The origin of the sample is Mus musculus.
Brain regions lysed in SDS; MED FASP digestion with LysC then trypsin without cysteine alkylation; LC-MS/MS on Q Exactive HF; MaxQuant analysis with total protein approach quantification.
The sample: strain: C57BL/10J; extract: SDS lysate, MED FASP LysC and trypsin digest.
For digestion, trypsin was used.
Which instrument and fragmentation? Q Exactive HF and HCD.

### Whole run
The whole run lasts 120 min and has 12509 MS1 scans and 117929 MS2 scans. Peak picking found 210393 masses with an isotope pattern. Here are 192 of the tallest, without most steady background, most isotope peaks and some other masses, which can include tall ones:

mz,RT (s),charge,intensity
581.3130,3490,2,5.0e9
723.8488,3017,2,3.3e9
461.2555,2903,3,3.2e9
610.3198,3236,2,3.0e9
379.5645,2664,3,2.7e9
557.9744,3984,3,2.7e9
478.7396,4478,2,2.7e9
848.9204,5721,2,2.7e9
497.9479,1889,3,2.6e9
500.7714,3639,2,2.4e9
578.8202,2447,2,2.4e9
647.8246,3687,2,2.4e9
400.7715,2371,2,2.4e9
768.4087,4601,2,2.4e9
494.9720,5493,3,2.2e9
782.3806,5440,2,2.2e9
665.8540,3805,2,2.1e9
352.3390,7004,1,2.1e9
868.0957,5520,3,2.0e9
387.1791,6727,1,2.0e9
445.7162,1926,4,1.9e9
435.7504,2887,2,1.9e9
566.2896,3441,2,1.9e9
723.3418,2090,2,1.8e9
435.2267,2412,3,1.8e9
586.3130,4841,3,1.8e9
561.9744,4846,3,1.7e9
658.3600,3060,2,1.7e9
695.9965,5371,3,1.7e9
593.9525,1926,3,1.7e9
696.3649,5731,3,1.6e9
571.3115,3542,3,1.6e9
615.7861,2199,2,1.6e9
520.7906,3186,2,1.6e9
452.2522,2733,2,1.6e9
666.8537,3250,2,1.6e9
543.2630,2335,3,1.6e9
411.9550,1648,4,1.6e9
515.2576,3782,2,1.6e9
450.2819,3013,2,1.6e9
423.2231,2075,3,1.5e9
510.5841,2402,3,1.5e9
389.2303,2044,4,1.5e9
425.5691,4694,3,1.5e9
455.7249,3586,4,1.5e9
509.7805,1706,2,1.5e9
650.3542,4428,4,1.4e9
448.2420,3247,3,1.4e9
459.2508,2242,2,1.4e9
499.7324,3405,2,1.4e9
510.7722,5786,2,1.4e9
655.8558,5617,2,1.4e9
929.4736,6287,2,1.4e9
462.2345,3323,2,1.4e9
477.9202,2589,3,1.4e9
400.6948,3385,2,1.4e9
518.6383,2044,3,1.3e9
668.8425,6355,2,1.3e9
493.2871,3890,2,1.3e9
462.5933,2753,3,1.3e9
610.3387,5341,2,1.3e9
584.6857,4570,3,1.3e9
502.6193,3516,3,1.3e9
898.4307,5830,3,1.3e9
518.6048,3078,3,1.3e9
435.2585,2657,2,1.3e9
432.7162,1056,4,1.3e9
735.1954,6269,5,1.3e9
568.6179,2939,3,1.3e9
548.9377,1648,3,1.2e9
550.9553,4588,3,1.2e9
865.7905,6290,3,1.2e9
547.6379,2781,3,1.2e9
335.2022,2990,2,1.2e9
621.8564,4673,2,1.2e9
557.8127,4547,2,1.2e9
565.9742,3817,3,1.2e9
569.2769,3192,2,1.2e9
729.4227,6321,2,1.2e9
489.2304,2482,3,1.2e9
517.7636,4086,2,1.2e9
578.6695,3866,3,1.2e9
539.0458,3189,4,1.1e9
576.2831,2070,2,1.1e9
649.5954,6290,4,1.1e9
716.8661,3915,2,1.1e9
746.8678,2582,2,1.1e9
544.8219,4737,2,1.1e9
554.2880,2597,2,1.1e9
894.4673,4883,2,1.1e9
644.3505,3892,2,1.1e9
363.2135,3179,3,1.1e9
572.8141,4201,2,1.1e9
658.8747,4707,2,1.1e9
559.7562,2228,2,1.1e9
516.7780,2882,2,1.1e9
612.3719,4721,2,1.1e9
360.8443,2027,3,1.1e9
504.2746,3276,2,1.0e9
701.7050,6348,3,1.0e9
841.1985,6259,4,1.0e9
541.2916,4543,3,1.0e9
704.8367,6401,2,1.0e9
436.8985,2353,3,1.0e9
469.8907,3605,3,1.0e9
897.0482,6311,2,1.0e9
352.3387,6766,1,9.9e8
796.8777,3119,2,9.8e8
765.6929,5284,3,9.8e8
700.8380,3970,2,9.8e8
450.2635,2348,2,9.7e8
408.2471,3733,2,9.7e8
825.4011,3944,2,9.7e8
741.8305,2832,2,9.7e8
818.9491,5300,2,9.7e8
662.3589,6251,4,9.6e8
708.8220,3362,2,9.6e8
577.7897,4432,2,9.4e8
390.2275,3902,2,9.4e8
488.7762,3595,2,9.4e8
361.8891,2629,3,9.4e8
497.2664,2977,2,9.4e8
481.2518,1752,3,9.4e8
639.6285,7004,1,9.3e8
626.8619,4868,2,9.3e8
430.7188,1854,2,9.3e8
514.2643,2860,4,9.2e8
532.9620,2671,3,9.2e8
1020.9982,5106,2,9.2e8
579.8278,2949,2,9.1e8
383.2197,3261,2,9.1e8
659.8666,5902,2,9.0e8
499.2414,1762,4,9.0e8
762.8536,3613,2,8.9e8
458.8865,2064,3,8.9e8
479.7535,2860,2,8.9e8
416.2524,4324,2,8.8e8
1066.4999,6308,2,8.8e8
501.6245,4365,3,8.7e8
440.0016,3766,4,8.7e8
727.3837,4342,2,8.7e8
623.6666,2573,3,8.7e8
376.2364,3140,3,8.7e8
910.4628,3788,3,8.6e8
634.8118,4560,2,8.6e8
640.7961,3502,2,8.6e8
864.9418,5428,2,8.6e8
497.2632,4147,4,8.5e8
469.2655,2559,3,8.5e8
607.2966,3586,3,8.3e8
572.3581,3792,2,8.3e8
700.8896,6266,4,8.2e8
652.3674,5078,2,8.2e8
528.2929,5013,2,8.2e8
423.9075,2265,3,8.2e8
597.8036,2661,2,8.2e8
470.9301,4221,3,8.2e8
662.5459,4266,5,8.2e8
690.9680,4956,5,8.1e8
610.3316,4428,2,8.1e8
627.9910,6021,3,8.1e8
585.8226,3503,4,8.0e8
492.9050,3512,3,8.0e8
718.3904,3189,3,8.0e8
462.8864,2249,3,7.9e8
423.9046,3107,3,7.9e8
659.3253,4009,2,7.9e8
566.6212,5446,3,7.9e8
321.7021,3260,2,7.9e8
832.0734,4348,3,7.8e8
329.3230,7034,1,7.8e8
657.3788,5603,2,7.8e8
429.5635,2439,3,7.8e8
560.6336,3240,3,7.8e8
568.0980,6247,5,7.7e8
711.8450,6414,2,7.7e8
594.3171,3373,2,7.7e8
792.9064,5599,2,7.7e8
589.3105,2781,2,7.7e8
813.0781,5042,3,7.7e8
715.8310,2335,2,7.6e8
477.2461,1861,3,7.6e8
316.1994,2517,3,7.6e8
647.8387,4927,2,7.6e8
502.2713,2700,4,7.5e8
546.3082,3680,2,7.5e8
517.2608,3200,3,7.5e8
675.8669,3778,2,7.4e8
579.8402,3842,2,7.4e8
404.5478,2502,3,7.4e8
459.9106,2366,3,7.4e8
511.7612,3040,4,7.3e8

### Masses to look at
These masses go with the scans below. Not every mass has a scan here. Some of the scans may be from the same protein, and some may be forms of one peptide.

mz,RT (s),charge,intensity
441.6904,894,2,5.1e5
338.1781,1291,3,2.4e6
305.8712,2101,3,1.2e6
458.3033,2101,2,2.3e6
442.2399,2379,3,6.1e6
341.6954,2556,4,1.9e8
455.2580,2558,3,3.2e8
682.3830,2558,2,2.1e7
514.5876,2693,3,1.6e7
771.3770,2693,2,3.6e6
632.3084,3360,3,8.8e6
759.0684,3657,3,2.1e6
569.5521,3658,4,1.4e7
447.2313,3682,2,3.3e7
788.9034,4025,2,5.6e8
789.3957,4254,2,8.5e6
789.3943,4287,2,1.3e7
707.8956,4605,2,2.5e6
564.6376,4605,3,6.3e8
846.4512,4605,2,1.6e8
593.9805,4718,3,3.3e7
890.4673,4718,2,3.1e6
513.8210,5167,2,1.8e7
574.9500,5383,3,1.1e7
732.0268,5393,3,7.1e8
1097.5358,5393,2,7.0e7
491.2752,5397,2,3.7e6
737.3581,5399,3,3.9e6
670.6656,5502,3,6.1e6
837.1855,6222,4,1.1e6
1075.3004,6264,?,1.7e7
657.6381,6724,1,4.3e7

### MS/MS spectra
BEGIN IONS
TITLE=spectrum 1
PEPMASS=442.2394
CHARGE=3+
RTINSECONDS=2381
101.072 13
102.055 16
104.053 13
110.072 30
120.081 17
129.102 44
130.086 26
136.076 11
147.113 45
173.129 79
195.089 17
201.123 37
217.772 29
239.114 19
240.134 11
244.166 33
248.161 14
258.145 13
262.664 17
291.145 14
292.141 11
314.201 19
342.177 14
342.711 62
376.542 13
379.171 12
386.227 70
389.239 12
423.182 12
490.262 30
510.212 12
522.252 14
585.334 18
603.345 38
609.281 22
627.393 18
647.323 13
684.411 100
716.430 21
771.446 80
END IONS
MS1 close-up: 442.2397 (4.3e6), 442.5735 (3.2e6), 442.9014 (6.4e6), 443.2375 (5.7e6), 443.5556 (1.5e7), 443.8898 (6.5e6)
Interpretation: SPGHMVILNQTK [almost certain, 99%]
From: SAFB-like transcription modulator (Sltm, Q8CH25)
Peak labels: 101.072 imm Q, 104.053 imm M, 110.072 imm H, 129.102 y1-H2O, 130.086 y1-NH3, 147.113 y1, 248.161 y2, 292.141 int PGH, 379.171 b4, 423.182 int PGHM, 490.262 y4, 510.212 b5, 522.252 int PGHMV, 585.334 y5-H2O, 603.345 y5, 609.281 b6, 716.430 y6

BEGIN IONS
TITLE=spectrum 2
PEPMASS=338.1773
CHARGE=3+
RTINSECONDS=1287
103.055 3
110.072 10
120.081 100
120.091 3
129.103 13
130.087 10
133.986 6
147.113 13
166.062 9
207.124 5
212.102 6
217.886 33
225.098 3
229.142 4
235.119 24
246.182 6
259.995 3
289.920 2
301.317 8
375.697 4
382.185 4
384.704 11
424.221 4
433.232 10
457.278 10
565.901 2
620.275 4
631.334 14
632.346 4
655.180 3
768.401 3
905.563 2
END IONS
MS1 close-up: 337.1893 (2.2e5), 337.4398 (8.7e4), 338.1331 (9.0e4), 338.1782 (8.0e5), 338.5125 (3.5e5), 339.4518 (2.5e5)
Interpretation: FPHSSPNVK [almost certain, 99%]
From: Diacylglycerol kinase beta (Dgkb, Q6NS52)
Peak labels: 110.072 imm H, 120.081 imm F, 129.103 y1-H2O, 130.087 y1-NH3, 147.113 y1, 207.124 int PH-CO, 212.102 int PN, 225.098 int HS, 229.142 y4 2+, 235.119 int PH, 246.182 y2, 375.697 y7-H2O 2+, 382.185 b3, 384.704 y7 2+, 424.221 y8-H2O 2+, 433.232 y8 2+, 457.278 y4, 620.275 int PHSSPN, 768.401 y7

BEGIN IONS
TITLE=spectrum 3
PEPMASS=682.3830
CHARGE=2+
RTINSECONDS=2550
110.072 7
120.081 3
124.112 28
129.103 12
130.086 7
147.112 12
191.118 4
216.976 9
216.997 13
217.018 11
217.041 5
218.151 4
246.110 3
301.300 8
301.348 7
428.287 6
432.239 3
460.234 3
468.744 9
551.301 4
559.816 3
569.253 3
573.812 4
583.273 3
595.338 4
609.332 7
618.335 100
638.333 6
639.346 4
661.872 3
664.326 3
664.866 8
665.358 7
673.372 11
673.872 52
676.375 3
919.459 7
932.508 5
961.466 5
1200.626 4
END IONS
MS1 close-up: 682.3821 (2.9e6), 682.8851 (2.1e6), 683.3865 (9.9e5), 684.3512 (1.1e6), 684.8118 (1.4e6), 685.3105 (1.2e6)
Interpretation: FAGRSFRNPLAK [highly likely, 90%]
From: Alpha-enolase (Eno1, P17182)
Peak labels: 120.081 imm F, 129.103 y1-H2O, 130.086 y1-NH3, 147.112 y1, 191.118 a2, 218.151 y2, 428.287 y4, 432.239 b4, 460.234 b8-NH3 2+, 468.744 b8 2+, 573.812 b10 2+, 609.332 b11 2+, 673.372 p-H2O 2+, 673.872 p-NH3 2+, 919.459 b8-NH3, 1200.626 b11-NH3

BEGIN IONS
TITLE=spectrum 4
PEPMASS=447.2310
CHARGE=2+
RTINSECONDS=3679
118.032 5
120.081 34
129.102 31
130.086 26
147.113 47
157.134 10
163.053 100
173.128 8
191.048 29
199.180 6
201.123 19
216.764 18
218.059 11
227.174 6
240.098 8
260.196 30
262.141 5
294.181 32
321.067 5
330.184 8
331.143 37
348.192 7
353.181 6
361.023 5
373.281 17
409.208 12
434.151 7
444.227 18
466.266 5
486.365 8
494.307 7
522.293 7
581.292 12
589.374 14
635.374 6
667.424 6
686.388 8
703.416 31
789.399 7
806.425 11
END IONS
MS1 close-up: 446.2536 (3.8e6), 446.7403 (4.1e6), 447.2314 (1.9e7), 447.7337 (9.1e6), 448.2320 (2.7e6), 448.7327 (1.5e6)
Interpretation: SCNCLLLK [almost certain, 99%]
From: Alpha-enolase (Eno1, P17182)
Peak labels: 129.102 y1-H2O, 130.086 y1-NH3, 147.113 y1, 163.053 a2, 191.048 b2, 199.180 int LL-CO, 218.059 int CN, 227.174 int LL, 260.196 y2, 321.067 int CNC, 330.184 int CLL, 331.143 int NCL, 373.281 y3, 434.151 int CNCL, 444.227 int NCLL, 486.365 y4, 589.374 y5, 686.388 y6-NH3, 703.416 y6, 789.399 y7-NH3, 806.425 y7

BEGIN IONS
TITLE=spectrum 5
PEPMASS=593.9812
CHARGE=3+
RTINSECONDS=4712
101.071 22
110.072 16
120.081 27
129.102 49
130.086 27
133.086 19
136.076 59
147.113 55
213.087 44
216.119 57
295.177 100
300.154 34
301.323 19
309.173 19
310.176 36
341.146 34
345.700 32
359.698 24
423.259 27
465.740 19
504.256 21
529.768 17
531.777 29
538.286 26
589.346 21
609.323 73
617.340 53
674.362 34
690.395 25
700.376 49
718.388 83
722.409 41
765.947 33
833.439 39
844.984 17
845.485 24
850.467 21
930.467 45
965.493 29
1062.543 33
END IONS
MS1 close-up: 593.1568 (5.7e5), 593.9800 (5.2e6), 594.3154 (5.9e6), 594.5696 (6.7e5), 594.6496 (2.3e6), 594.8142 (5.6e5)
Interpretation: PSRYITPDQLADLYK [almost certain, 99%]
From: Alpha-enolase (Eno1, P17182)
Peak labels: 101.071 imm Q, 129.102 y1-H2O, 130.086 y1-NH3, 136.076 imm Y, 147.113 y1, 213.087 int PD, 300.154 int LAD, 309.173 b5 2+, 310.176 y2, 341.146 int PDQ, 359.698 b6 2+, 423.259 y3, 465.740 b8 2+, 504.256 b4, 529.768 b9 2+, 531.777 y9 2+, 538.286 y4, 589.346 a5, 609.323 y5, 617.340 b5, 690.395 a6, 700.376 b6-H2O, 718.388 b6, 722.409 y6, 833.439 y7-NH3, 850.467 y7, 930.467 b8, 965.493 y8, 1062.543 y9

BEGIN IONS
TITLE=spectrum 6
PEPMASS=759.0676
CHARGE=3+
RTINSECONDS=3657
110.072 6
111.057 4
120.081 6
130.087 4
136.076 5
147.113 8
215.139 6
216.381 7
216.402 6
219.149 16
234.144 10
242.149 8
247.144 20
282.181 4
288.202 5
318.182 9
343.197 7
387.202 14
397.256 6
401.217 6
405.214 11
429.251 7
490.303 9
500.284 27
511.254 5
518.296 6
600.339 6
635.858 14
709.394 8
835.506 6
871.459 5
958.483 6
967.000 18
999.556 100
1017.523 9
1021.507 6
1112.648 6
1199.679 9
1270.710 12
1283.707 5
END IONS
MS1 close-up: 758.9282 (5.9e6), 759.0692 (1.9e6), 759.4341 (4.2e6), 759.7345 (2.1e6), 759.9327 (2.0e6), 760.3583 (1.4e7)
Interpretation: GAITPPRSSPANTCSPEVIHLK [about even, 60%]
From: Diacylglycerol kinase beta (Dgkb, Q6NS52), if the peptide is right
Peak labels: 110.072 imm H, 111.057 b2-H2O, 130.087 y1-NH3, 147.113 y1, 242.149 b3, 343.197 b4, 397.256 y3, 835.506 y7, 958.483 y18-NH3 2+, 967.000 y18 2+, 1017.523 y19 2+
Another precursor seems to contribute: VFASLPQVERGVSK, charge 2, m/z 758.93; its peaks: 234.144 y2, 247.144 b2, 318.182 b3, 405.214 b4, 518.296 b5, 999.556 y9, 1112.648 y10, 1199.679 y11, 1270.710 y12, 1283.707 b12

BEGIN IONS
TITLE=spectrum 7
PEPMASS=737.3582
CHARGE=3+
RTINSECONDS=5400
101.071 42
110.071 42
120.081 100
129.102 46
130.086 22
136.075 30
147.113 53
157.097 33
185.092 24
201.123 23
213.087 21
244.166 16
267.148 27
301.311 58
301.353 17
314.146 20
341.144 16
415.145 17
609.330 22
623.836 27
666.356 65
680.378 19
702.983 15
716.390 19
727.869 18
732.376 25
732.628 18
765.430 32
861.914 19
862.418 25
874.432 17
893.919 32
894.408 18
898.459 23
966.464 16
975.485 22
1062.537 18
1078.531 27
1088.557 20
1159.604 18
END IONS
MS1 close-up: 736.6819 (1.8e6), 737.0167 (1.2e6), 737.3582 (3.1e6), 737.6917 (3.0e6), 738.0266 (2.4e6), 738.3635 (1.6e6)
Interpretation: SPDDP(+15.99)SRYITPDQLADLYK [less likely, 20%]; SPDDPSRYITP(+15.99)DQLADLYK [less likely, 15%]
The peaks do not settle the modification site.
From: Alpha-enolase (Eno1, P17182), if the peptide is right
Peak labels (best match): 101.071 imm Q, 129.102 y1-H2O, 130.086 y1-NH3, 136.075 imm Y, 147.113 y1, 157.097 a2, 185.092 b2, 341.144 int PDQ, 415.145 b4, 609.330 y5, 894.408 b16 2+, 898.459 y15 2+, 1062.537 y9

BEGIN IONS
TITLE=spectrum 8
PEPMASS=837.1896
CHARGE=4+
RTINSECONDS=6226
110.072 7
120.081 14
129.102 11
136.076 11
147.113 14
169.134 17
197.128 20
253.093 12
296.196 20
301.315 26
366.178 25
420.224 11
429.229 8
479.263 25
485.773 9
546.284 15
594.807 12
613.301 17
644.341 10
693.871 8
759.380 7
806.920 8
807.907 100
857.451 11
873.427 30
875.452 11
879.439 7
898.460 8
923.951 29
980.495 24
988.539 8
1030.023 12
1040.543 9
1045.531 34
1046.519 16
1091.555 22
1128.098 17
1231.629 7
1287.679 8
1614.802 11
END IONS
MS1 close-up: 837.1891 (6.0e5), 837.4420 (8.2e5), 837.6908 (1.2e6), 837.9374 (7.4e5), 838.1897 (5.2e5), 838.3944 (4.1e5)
Interpretation: DHILPPTTICPVVLTMPSAGASVPEERQSTAK [highly likely, 90%]
From: Diacylglycerol kinase beta (Dgkb, Q6NS52)
Peak labels: 110.072 imm H, 129.102 y1-H2O, 147.113 y1, 169.134 int PV-CO, 197.128 int PV, 253.093 b2, 296.196 int PVV, 366.178 b3, 429.229 b8-H2O 2+, 479.263 b4, 485.773 b9-H2O 2+, 546.284 b10 2+, 594.807 b11 2+, 613.301 int PPTTIC, 644.341 b12 2+, 693.871 b13 2+, 759.380 y15 2+, 807.907 y16 2+, 857.451 b8-H2O, 873.427 y17 2+, 875.452 b8, 923.951 y18 2+, 980.495 y19 2+, 988.539 b9, 1030.023 y20 2+, 1045.531 y9, 1091.555 b10, 1128.098 y22 2+, 1231.629 y11, 1287.679 b12, 1614.802 y16

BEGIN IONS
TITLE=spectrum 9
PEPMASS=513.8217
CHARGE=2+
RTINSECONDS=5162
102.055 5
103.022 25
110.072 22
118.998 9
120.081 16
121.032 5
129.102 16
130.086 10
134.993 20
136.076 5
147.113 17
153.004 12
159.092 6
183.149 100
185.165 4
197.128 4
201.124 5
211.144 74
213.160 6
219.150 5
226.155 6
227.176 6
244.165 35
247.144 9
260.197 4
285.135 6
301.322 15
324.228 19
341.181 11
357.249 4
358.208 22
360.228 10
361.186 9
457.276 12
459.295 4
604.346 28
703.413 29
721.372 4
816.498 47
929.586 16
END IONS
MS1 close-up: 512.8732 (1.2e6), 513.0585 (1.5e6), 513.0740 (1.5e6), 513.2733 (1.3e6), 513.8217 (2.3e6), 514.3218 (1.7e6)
Interpretation: PLLVFVNPK [almost certain, 99%]
From: Diacylglycerol kinase beta (Dgkb, Q6NS52) (or a close relative)
Peak labels: 120.081 imm F, 129.102 y1-H2O, 130.086 y1-NH3, 147.113 y1, 183.149 a2, 185.165 int LV-CO, 211.144 b2, 213.160 int LV, 219.150 int VF-CO, 226.155 y2-H2O, 227.176 int LL, 244.165 y2, 247.144 int VF, 324.228 b3, 341.181 y3-NH3, 358.208 y3, 360.228 int LVF, 361.186 int FVN, 457.276 y4, 459.295 int LVFV, 604.346 y5, 703.413 y6, 816.498 y7, 929.586 y8

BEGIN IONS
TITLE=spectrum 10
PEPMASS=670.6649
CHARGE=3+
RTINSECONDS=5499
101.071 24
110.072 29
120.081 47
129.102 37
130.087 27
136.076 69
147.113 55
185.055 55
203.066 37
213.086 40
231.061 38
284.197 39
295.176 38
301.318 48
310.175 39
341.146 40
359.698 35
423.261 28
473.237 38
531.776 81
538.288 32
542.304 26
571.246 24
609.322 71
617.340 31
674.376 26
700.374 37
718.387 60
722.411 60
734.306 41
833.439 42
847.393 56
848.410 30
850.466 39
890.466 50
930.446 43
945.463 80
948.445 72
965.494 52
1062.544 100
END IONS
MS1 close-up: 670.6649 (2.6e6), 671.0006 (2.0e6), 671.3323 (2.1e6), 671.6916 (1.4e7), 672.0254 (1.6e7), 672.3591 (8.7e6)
Against scan 5, the neutral mass is about 230.05 Da heavier. Shared peaks include scan 5's y3, y4, y5, y6, y7, y8, y9 and y9 2+. Shifted by that mass: that scan's b4 to 734.306 (b6 here), b5 to 847.393 (b7 here), b6 to 948.445 (b8 here).
Interpretation: DDPSRYITPDQLADLYK [almost certain, 99%]
From: Alpha-enolase (Eno1, P17182)
Peak labels: 101.071 imm Q, 129.102 y1-H2O, 130.087 y1-NH3, 136.076 imm Y, 147.113 y1, 203.066 a2, 213.086 int DP, 231.061 b2, 310.175 y2, 341.146 int PDQ, 423.261 y3, 531.776 y9 2+, 538.288 y4, 571.246 b5, 609.322 y5, 617.340 int PSRYI, 718.387 int PSRYIT, 722.411 y6, 734.306 b6, 833.439 y7-NH3, 847.393 b7, 850.466 y7, 890.466 y15 2+, 948.445 b8, 965.494 y8, 1062.544 y9

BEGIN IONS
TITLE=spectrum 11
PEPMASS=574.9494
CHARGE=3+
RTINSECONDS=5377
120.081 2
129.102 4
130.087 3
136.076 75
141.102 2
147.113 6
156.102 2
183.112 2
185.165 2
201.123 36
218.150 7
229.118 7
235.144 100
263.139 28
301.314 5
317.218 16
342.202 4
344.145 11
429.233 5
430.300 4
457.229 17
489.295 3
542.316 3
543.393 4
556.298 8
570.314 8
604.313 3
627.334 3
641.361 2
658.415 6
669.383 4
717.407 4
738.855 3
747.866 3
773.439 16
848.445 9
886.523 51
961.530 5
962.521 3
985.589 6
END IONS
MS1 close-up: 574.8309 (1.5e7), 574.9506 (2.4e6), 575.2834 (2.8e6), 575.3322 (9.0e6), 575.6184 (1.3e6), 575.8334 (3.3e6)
Interpretation: DIESSTEIMLDRWK [almost certain, 99%]
From: Diacylglycerol kinase beta (Dgkb, Q6NS52)
Peak labels: 129.102 y1-H2O, 130.087 y1-NH3, 147.113 y1, 201.123 a2, 229.118 b2, 489.295 y3, 717.407 y5, 738.855 y12-H2O 2+, 747.866 y12 2+, 848.445 y6, 961.530 y7
Another precursor seems to contribute: YVLDDLIVAK, charge 2, m/z 574.83; its peaks: 218.150 y2, 263.139 b2, 317.218 y3, 430.300 y4, 658.415 y6, 773.439 y7, 886.523 y8, 985.589 y9

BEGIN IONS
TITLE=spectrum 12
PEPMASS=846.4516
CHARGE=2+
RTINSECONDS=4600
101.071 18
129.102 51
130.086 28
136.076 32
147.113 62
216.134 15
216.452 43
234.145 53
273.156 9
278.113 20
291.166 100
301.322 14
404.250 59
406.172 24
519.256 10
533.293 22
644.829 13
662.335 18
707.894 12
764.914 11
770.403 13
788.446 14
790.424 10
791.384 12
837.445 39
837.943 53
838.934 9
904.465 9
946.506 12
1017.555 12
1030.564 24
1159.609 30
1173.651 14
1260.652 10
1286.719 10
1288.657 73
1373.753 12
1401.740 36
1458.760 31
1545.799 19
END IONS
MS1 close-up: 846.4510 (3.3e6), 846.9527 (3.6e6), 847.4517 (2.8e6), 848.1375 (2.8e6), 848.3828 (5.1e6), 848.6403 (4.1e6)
Interpretation: YNQILRIEEELGSK [almost certain, 99%]
From: Alpha-enolase (Eno1, P17182)
Peak labels: 101.071 imm Q, 129.102 y1-H2O, 130.086 y1-NH3, 136.076 imm Y, 147.113 y1, 216.134 y2-H2O, 234.145 y2, 273.156 y3-H2O, 278.113 b2, 291.166 y3, 404.250 y4, 406.172 b3, 519.256 b4, 533.293 y5, 644.829 b10 2+, 662.335 y6, 707.894 y12 2+, 764.914 y13 2+, 788.446 b6, 791.384 y7, 837.445 p-H2O 2+, 837.943 p-NH3 2+, 904.465 y8, 1030.564 b8, 1159.609 b9, 1173.651 y10, 1260.652 a10, 1286.719 y11, 1288.657 b10, 1401.740 b11, 1458.760 b12, 1545.799 b13

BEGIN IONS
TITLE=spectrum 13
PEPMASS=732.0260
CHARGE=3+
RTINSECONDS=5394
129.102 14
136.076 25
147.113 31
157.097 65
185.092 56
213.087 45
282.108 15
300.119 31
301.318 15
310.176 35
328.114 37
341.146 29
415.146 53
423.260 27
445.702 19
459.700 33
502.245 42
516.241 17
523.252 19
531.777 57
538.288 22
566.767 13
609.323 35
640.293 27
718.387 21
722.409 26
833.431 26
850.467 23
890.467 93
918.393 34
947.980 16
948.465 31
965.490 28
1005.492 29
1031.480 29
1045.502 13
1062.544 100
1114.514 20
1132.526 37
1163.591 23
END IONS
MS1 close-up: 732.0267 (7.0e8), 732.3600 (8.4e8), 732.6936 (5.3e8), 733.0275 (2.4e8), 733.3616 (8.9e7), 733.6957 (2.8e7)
Compared with scan 10, the neutral mass is about 184.08 Da heavier. Shared peaks include that scan's y4, y5, y6, y7, y8, y9, y9 2+ and y15 2+. Shifted by that mass: scan 10's b2 to 415.146 (b4 here), b6 to 918.393 (b8 here), b7 to 1031.480 (b9 here), b8 to 1132.526 (b10 here).
Interpretation: SPDDPSRYITPDQLADLYK [almost certain, 99%]
From: Alpha-enolase (Eno1, P17182)
Peak labels: 129.102 y1-H2O, 136.076 imm Y, 147.113 y1, 157.097 a2, 185.092 b2, 213.087 int PD, 282.108 b3-H2O, 300.119 b3, 310.176 y2, 328.114 int PDD, 341.146 int PDQ, 415.146 b4, 423.260 y3, 459.700 b8 2+, 516.241 b9 2+, 531.777 y9 2+, 538.288 y4, 566.767 b10 2+, 609.323 y5, 640.293 int PDQLAD, 718.387 int PSRYIT, 722.409 y6, 850.467 y7, 890.467 y15 2+, 918.393 b8, 947.980 y16 2+, 948.465 y8-NH3, 965.490 y8, 1005.492 y17 2+, 1031.480 b9, 1062.544 y9, 1114.514 b10-H2O, 1132.526 b10, 1163.591 y10

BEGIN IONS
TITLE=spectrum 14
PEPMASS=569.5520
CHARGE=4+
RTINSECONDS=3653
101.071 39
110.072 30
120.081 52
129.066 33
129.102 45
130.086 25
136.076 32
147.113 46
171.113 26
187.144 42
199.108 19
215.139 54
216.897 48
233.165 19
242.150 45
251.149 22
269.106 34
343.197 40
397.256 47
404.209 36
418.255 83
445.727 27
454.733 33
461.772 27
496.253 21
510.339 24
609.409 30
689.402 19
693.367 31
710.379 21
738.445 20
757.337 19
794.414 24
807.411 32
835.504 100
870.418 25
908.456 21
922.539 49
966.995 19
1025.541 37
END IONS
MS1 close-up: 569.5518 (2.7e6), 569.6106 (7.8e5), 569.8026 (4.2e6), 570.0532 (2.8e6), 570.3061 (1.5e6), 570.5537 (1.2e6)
Interpretation: GAITPPRSSPANTCSPEVIHLK [almost certain, 99%]
From: Diacylglycerol kinase beta (Dgkb, Q6NS52)
Peak labels: 101.071 a2, 110.072 imm H, 129.066 b2, 129.102 y1-H2O, 130.086 y1-NH3, 147.113 y1, 171.113 int TP-CO, 187.144 int IT-CO, 199.108 int TP, 215.139 int IT, 242.150 b3, 251.149 int IH, 343.197 b4, 397.256 y3, 418.255 y7 2+, 461.772 y8 2+, 510.339 y4, 609.409 y5, 689.402 int PEVIHL, 738.445 y6, 835.504 y7, 922.539 y8, 966.995 y18 2+, 1025.541 y9

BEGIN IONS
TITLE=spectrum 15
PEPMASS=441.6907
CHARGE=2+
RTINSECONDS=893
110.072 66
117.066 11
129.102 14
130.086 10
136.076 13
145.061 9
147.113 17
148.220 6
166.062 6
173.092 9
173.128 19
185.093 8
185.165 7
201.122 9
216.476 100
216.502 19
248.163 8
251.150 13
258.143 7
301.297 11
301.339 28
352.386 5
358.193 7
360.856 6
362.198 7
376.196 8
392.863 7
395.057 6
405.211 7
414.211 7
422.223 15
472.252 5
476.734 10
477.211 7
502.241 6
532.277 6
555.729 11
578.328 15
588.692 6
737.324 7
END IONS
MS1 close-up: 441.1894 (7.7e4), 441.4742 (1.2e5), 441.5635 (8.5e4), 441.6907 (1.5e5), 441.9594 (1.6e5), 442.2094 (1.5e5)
Interpretation: unassigned

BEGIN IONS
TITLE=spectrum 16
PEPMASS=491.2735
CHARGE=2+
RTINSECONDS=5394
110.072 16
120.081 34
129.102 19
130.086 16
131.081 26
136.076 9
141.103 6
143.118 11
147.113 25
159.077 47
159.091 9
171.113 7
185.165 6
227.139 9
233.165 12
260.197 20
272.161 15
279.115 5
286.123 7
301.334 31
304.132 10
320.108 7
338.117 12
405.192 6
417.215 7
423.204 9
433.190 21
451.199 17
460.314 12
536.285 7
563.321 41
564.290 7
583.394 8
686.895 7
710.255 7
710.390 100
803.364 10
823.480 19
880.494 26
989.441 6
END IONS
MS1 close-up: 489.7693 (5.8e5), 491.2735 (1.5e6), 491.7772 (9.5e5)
Interpretation: TGLFCSLIK [almost certain, 99%]
From: Diacylglycerol kinase beta (Dgkb, Q6NS52)
Peak labels: 120.081 imm F, 129.102 y1-H2O, 130.086 y1-NH3, 131.081 a2, 143.118 int GL-CO, 147.113 y1, 159.077 b2, 171.113 int GL, 260.197 y2, 272.161 b3, 286.123 int CSL-H2O, 304.132 int CSL, 320.108 int FCS-H2O, 338.117 int FCS, 417.215 int CSLI, 451.199 int LFCS, 460.314 y4, 563.321 y5, 710.390 y6, 823.480 y7, 880.494 y8

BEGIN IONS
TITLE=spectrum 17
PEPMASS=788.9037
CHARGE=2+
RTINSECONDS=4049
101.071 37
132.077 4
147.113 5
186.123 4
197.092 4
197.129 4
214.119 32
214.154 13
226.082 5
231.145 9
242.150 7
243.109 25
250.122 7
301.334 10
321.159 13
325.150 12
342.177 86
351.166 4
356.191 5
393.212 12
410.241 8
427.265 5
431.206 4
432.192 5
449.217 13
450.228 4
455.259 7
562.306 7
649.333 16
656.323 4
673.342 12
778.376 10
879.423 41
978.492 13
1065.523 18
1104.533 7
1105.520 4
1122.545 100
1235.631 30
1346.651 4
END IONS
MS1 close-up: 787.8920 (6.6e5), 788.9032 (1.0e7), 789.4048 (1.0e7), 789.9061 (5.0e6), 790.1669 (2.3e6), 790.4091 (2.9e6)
Interpretation: VNQIGSVTESLQACK [more likely than not, 75%]; VNQIGSVTESIQACK [less likely, 25%]
The I/L forms fit the peaks equally well.
From: Alpha-enolase (Eno1, P17182) (or a close relative)
Peak labels (best match): 101.071 imm Q, 147.113 y1, 186.123 a2, 197.092 b2-NH3, 214.119 b2, 214.154 int QI-CO, 242.150 int QI, 243.109 int NQ, 250.122 y2, 321.159 y3, 325.150 b3-NH3, 342.177 b3, 356.191 int NQI, 427.265 a4, 431.206 y8-H2O 2+, 432.192 y4-NH3, 449.217 y4, 455.259 b4, 562.306 y5, 649.333 y6, 673.342 y13-H2O 2+, 778.376 y7, 879.423 y8, 978.492 y9, 1065.523 y10, 1104.533 y11-H2O, 1105.520 y11-NH3, 1122.545 y11, 1235.631 y12, 1346.651 y13-NH3

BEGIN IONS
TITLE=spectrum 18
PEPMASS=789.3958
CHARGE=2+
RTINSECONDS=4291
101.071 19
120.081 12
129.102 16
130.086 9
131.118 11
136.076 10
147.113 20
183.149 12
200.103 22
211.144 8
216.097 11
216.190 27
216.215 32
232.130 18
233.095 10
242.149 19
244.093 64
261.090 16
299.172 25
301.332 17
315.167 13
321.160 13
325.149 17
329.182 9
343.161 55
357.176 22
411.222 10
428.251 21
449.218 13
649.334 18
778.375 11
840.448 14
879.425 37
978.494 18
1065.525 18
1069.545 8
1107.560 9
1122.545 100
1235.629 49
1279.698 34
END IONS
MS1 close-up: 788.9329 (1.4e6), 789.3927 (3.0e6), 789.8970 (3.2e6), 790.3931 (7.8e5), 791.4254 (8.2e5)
Interpretation: VN(+0.98)QIGSVTESLQACK [more likely than not, 75%]; VN(+0.98)QIGSVTESIQACK [less likely, 20%]
The I/L forms fit the peaks equally well.
From: Alpha-enolase (Eno1, P17182) (or a close relative)
Peak labels (best match): 101.071 imm Q, 129.102 y1-H2O, 130.086 y1-NH3, 147.113 y1, 200.103 int QA, 216.097 int N(+0.98)Q-CO, 233.095 y2-NH3, 242.149 int QI, 244.093 int N(+0.98)Q, 299.172 int QIG, 315.167 a3, 321.160 y3, 325.149 b3-H2O, 329.182 int SLQ, 343.161 b3, 357.176 int N(+0.98)QI, 449.218 y4, 649.334 y6, 778.375 y7, 879.425 y8, 978.494 y9, 1065.525 y10, 1122.545 y11, 1235.629 y12

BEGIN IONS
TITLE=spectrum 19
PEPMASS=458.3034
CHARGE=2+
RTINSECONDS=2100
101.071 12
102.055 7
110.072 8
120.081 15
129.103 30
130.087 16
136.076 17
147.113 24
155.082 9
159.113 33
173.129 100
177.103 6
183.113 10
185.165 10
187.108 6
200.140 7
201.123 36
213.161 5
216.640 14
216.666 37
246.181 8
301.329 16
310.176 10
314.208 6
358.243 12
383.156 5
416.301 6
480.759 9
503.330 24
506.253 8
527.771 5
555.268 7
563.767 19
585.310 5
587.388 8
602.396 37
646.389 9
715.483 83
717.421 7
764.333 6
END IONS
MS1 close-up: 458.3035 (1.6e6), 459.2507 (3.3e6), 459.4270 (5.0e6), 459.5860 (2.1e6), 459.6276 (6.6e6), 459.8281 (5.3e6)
Interpretation: TVLVSRLK [almost certain, 99%]
From: SAFB-like transcription modulator (Sltm, Q8CH25)
Peak labels: 129.103 y1-H2O, 130.087 y1-NH3, 147.113 y1, 159.113 int VS-CO, 173.129 a2, 183.113 b2-H2O, 185.165 int VL-CO, 187.108 int VS, 201.123 b2, 213.161 int VL, 314.208 b3, 358.243 y6 2+, 416.301 y3, 503.330 y4, 602.396 y5, 715.483 y6

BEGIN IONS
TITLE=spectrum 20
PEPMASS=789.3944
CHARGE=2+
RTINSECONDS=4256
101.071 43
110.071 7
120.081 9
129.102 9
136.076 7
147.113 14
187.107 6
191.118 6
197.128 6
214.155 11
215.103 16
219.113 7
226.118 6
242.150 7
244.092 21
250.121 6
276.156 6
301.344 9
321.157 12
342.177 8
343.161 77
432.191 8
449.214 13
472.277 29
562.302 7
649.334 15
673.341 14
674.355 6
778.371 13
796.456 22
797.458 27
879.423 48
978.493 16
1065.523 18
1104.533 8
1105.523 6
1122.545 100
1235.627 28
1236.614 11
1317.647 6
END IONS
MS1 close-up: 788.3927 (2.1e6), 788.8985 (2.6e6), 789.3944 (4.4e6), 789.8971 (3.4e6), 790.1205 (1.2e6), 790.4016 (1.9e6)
Interpretation: VN(+0.98)QIGSVTESLQACK [more likely than not, 75%]; VN(+0.98)QIGSVTESIQACK [less likely, 20%]
The I/L forms fit the peaks equally well.
From: Alpha-enolase (Eno1, P17182) (or a close relative)
Peak labels (best match): 101.071 imm Q, 129.102 y1-H2O, 147.113 y1, 187.107 a2, 214.155 int QI-CO, 215.103 b2, 242.150 int QI, 244.092 int N(+0.98)Q, 250.121 y2, 321.157 y3, 343.161 b3, 432.191 y4-NH3, 449.214 y4, 562.302 y5, 649.334 y6, 673.341 y13-H2O 2+, 778.371 y7, 879.423 y8, 978.493 y9, 1065.523 y10, 1104.533 y11-H2O, 1105.523 y11-NH3, 1122.545 y11, 1235.627 y12

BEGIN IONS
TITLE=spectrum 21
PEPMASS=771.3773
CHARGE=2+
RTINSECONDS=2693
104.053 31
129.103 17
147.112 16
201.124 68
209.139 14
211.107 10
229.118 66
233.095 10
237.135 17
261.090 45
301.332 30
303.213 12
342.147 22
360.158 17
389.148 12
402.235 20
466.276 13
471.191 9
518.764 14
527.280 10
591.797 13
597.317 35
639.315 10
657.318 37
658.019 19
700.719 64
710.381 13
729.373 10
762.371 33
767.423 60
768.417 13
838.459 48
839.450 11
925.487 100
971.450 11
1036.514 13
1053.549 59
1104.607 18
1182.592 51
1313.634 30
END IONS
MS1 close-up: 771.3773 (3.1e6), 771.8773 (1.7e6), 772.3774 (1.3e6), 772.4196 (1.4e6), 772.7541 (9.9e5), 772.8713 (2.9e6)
Interpretation: EVMEQSAGIMYRK [almost certain, 99%]
From: Ly6/PLAUR domain-containing protein 1 (Lypd1, Q8BLC3)
Peak labels: 104.053 imm M, 129.103 y1-H2O, 147.112 y1, 201.124 a2, 211.107 b2-H2O, 229.118 b2, 233.095 int ME-CO, 261.090 int ME, 303.213 y2, 342.147 b3-H2O, 360.158 b3, 389.148 int MEQ, 466.276 y3, 471.191 b4-H2O, 518.764 y9-NH3 2+, 527.280 y9 2+, 591.797 y10 2+, 597.317 y4, 657.318 y11 2+, 762.371 p-H2O 2+, 767.423 y6, 838.459 y7, 925.487 y8, 1036.514 y9-NH3, 1053.549 y9, 1182.592 y10, 1313.634 y11

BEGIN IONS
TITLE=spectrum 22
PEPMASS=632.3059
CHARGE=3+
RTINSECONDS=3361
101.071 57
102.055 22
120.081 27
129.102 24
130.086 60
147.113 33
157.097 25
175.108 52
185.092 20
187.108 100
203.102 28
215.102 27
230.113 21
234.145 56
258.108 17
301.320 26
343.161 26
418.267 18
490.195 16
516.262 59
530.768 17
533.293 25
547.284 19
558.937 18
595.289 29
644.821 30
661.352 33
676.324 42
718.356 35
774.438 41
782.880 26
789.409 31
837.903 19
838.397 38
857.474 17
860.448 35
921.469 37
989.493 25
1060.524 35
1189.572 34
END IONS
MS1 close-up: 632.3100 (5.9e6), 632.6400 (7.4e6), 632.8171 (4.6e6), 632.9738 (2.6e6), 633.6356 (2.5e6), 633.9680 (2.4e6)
Interpretation: TTQEFVEAEAIEDREK [almost certain, 99%]
From: SAFB-like transcription modulator (Sltm, Q8CH25)
Peak labels: 101.071 imm Q, 102.055 imm E, 120.081 imm F, 129.102 y1-H2O, 130.086 y1-NH3, 147.113 y1, 175.108 a2, 185.092 b2-H2O, 203.102 b2, 230.113 int TQ, 258.108 int QE, 530.768 y9 2+, 547.284 y4, 595.289 y10 2+, 644.821 y11 2+, 676.324 y5, 718.356 y12 2+, 782.880 y13 2+, 789.409 y6, 837.903 y14-H2O 2+, 838.397 y14-NH3 2+, 860.448 y7, 989.493 y8, 1060.524 y9, 1189.572 y10
Another precursor seems to contribute: DVQM(+15.99)LQDAISK, charge 2, m/z 632.31; its peaks: 215.102 b2, 234.145 y2, 343.161 b3, 418.267 y4, 490.195 b4, 533.293 y5, 661.352 y6, 774.438 y7, 921.469 y8

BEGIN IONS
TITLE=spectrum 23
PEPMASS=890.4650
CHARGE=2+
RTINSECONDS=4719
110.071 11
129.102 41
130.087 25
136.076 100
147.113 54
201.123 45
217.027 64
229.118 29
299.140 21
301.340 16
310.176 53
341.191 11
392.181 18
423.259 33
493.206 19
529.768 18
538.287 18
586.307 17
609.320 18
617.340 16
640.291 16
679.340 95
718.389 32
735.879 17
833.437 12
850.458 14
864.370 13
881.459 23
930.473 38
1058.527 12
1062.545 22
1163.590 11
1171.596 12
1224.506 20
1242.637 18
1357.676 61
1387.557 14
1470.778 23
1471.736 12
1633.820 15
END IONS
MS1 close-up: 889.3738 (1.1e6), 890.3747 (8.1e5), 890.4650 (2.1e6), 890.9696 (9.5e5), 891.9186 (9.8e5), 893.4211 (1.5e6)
The same neutral mass as scan 5, in a different charge state and at about the same time. Shared peaks include that scan's b9 2+, y1, y2, y3, y4, y5, y7 and y9.
Interpretation: PSRYITPDQLADLYK [almost certain, 99%]
From: Alpha-enolase (Eno1, P17182)
Peak labels: 129.102 y1-H2O, 130.087 y1-NH3, 136.076 imm Y, 147.113 y1, 201.123 int DL-CO, 229.118 int DL, 310.176 y2, 341.191 b3, 392.181 int DLY, 423.259 y3, 529.768 b9 2+, 538.287 y4, 586.307 b10 2+, 609.320 y5, 617.340 b5, 640.291 int PDQLAD, 679.340 b12 2+, 718.389 b6, 735.879 b13 2+, 833.437 y7-NH3, 850.458 y7, 881.459 p-H2O 2+, 930.473 b8, 1058.527 b9, 1062.545 y9, 1163.590 y10, 1171.596 b10, 1242.637 b11, 1357.676 b12, 1470.778 b13, 1633.820 b14

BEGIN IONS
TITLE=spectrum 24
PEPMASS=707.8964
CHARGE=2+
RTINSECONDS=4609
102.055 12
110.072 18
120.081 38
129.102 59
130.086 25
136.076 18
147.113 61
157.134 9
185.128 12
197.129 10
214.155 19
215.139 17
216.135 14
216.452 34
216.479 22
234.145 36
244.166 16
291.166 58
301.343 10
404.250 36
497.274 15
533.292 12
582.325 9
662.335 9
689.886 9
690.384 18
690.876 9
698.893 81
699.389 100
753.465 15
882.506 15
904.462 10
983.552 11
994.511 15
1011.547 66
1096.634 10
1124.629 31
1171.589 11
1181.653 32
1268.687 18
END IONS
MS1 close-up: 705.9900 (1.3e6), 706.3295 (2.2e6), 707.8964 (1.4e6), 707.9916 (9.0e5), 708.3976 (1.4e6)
Compared with scan 12, the neutral mass is about 277.11 Da lighter. The two peak together, so the shorter may have broken off the longer in the ion source. Shared peaks include scan 12's y1, y2, y3, y4, y5, y6 and y8. Moved by the same mass: scan 12's b8 to 753.465 (b6 here), b9 to 882.506 (b7 here), b10 to 1011.547 (b8 here), b11 to 1124.629 (b9 here), b12 to 1181.653 (b10 here).
Interpretation: QILRIEEELGSK [almost certain, 99%]
From: Alpha-enolase (Eno1, P17182)
Peak labels: 102.055 imm E, 129.102 y1-H2O, 130.086 y1-NH3, 147.113 y1, 214.155 a2, 216.135 y2-H2O, 234.145 y2, 291.166 y3, 404.250 y4, 497.274 b8-H2O 2+, 533.292 y5, 582.325 b10-H2O 2+, 662.335 y6, 698.893 p-H2O 2+, 699.389 p-NH3 2+, 753.465 b6, 882.506 b7, 904.462 y8, 983.552 a8, 994.511 b8-NH3, 1011.547 b8, 1096.634 a9, 1124.629 b9, 1181.653 b10, 1268.687 b11

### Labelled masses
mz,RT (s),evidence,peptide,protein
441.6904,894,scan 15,no label,-
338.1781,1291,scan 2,FPHSSPNVK,Dgkb
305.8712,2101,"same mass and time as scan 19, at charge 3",TVLVSRLK,Sltm
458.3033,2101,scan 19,TVLVSRLK,Sltm
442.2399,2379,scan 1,SPGHMVILNQTK,Sltm
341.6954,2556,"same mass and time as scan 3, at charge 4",FAGRSFRNPLAK,Eno1
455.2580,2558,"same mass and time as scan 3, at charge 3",FAGRSFRNPLAK,Eno1
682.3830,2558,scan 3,FAGRSFRNPLAK,Eno1
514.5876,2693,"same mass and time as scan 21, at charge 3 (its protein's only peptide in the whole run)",EVMEQSAGIMYRK,Lypd1 (rests on one peptide)
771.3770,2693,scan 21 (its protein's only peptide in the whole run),EVMEQSAGIMYRK,Lypd1 (rests on one peptide)
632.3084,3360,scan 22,TTQEFVEAEAIEDREK,Sltm
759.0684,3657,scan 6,GAITPPRSSPANTCSPEVIHLK (uncertain),"Dgkb, if the peptide is right"
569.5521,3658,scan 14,GAITPPRSSPANTCSPEVIHLK,Dgkb
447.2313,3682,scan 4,SCNCLLLK,Eno1
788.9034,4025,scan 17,VNQIGSVTESLQACK (I or L uncertain),Eno1 (or a close relative)
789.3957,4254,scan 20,VN(+0.98)QIGSVTESLQACK (I or L uncertain),Eno1 (or a close relative)
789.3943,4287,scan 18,VN(+0.98)QIGSVTESLQACK (I or L uncertain),Eno1 (or a close relative)
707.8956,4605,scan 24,QILRIEEELGSK,Eno1
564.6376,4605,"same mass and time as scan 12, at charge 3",YNQILRIEEELGSK,Eno1
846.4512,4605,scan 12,YNQILRIEEELGSK,Eno1
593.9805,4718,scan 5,PSRYITPDQLADLYK,Eno1
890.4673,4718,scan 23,PSRYITPDQLADLYK,Eno1
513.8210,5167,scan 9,PLLVFVNPK,Dgkb (or a close relative)
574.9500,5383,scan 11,DIESSTEIMLDRWK,Dgkb
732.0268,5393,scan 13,SPDDPSRYITPDQLADLYK,Eno1
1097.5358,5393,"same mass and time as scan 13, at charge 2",SPDDPSRYITPDQLADLYK,Eno1
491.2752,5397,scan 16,TGLFCSLIK,Dgkb
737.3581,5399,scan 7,SPDDP(+15.99)SRYITPDQLADLYK (only a guess),"Eno1, if the peptide is right"
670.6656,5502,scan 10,DDPSRYITPDQLADLYK,Eno1
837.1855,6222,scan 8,DHILPPTTICPVVLTMPSAGASVPEERQSTAK,Dgkb
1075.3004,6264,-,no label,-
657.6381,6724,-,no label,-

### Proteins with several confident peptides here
- Scans 1, 19 and 22: 3 peptides of SAFB-like transcription modulator (Sltm, Q8CH25). These scans cover residues 46-53, 150-165 and 552-563 of its 1031 residues.
- Scans 2, 8, 9, 11, 14 and 16: 6 peptides of Diacylglycerol kinase beta (Dgkb, Q6NS52). These scans cover residues 91-99, 114-135, 364-395, 436-444, 548-561 and 786-794 of its 802 residues. 1 of the peptides could also come from a close relative. Scan 6 may belong here too.
- Scans 3, 4, 5, 10, 12, 13, 17, 18, 20, 23 and 24: 8 peptides of Alpha-enolase (Eno1, P17182). These scans cover residues 263-281, 336-358, 407-420 and 423-434 of its 434 residues. 1 of the peptides could also come from a close relative. Scan 7 may belong here too.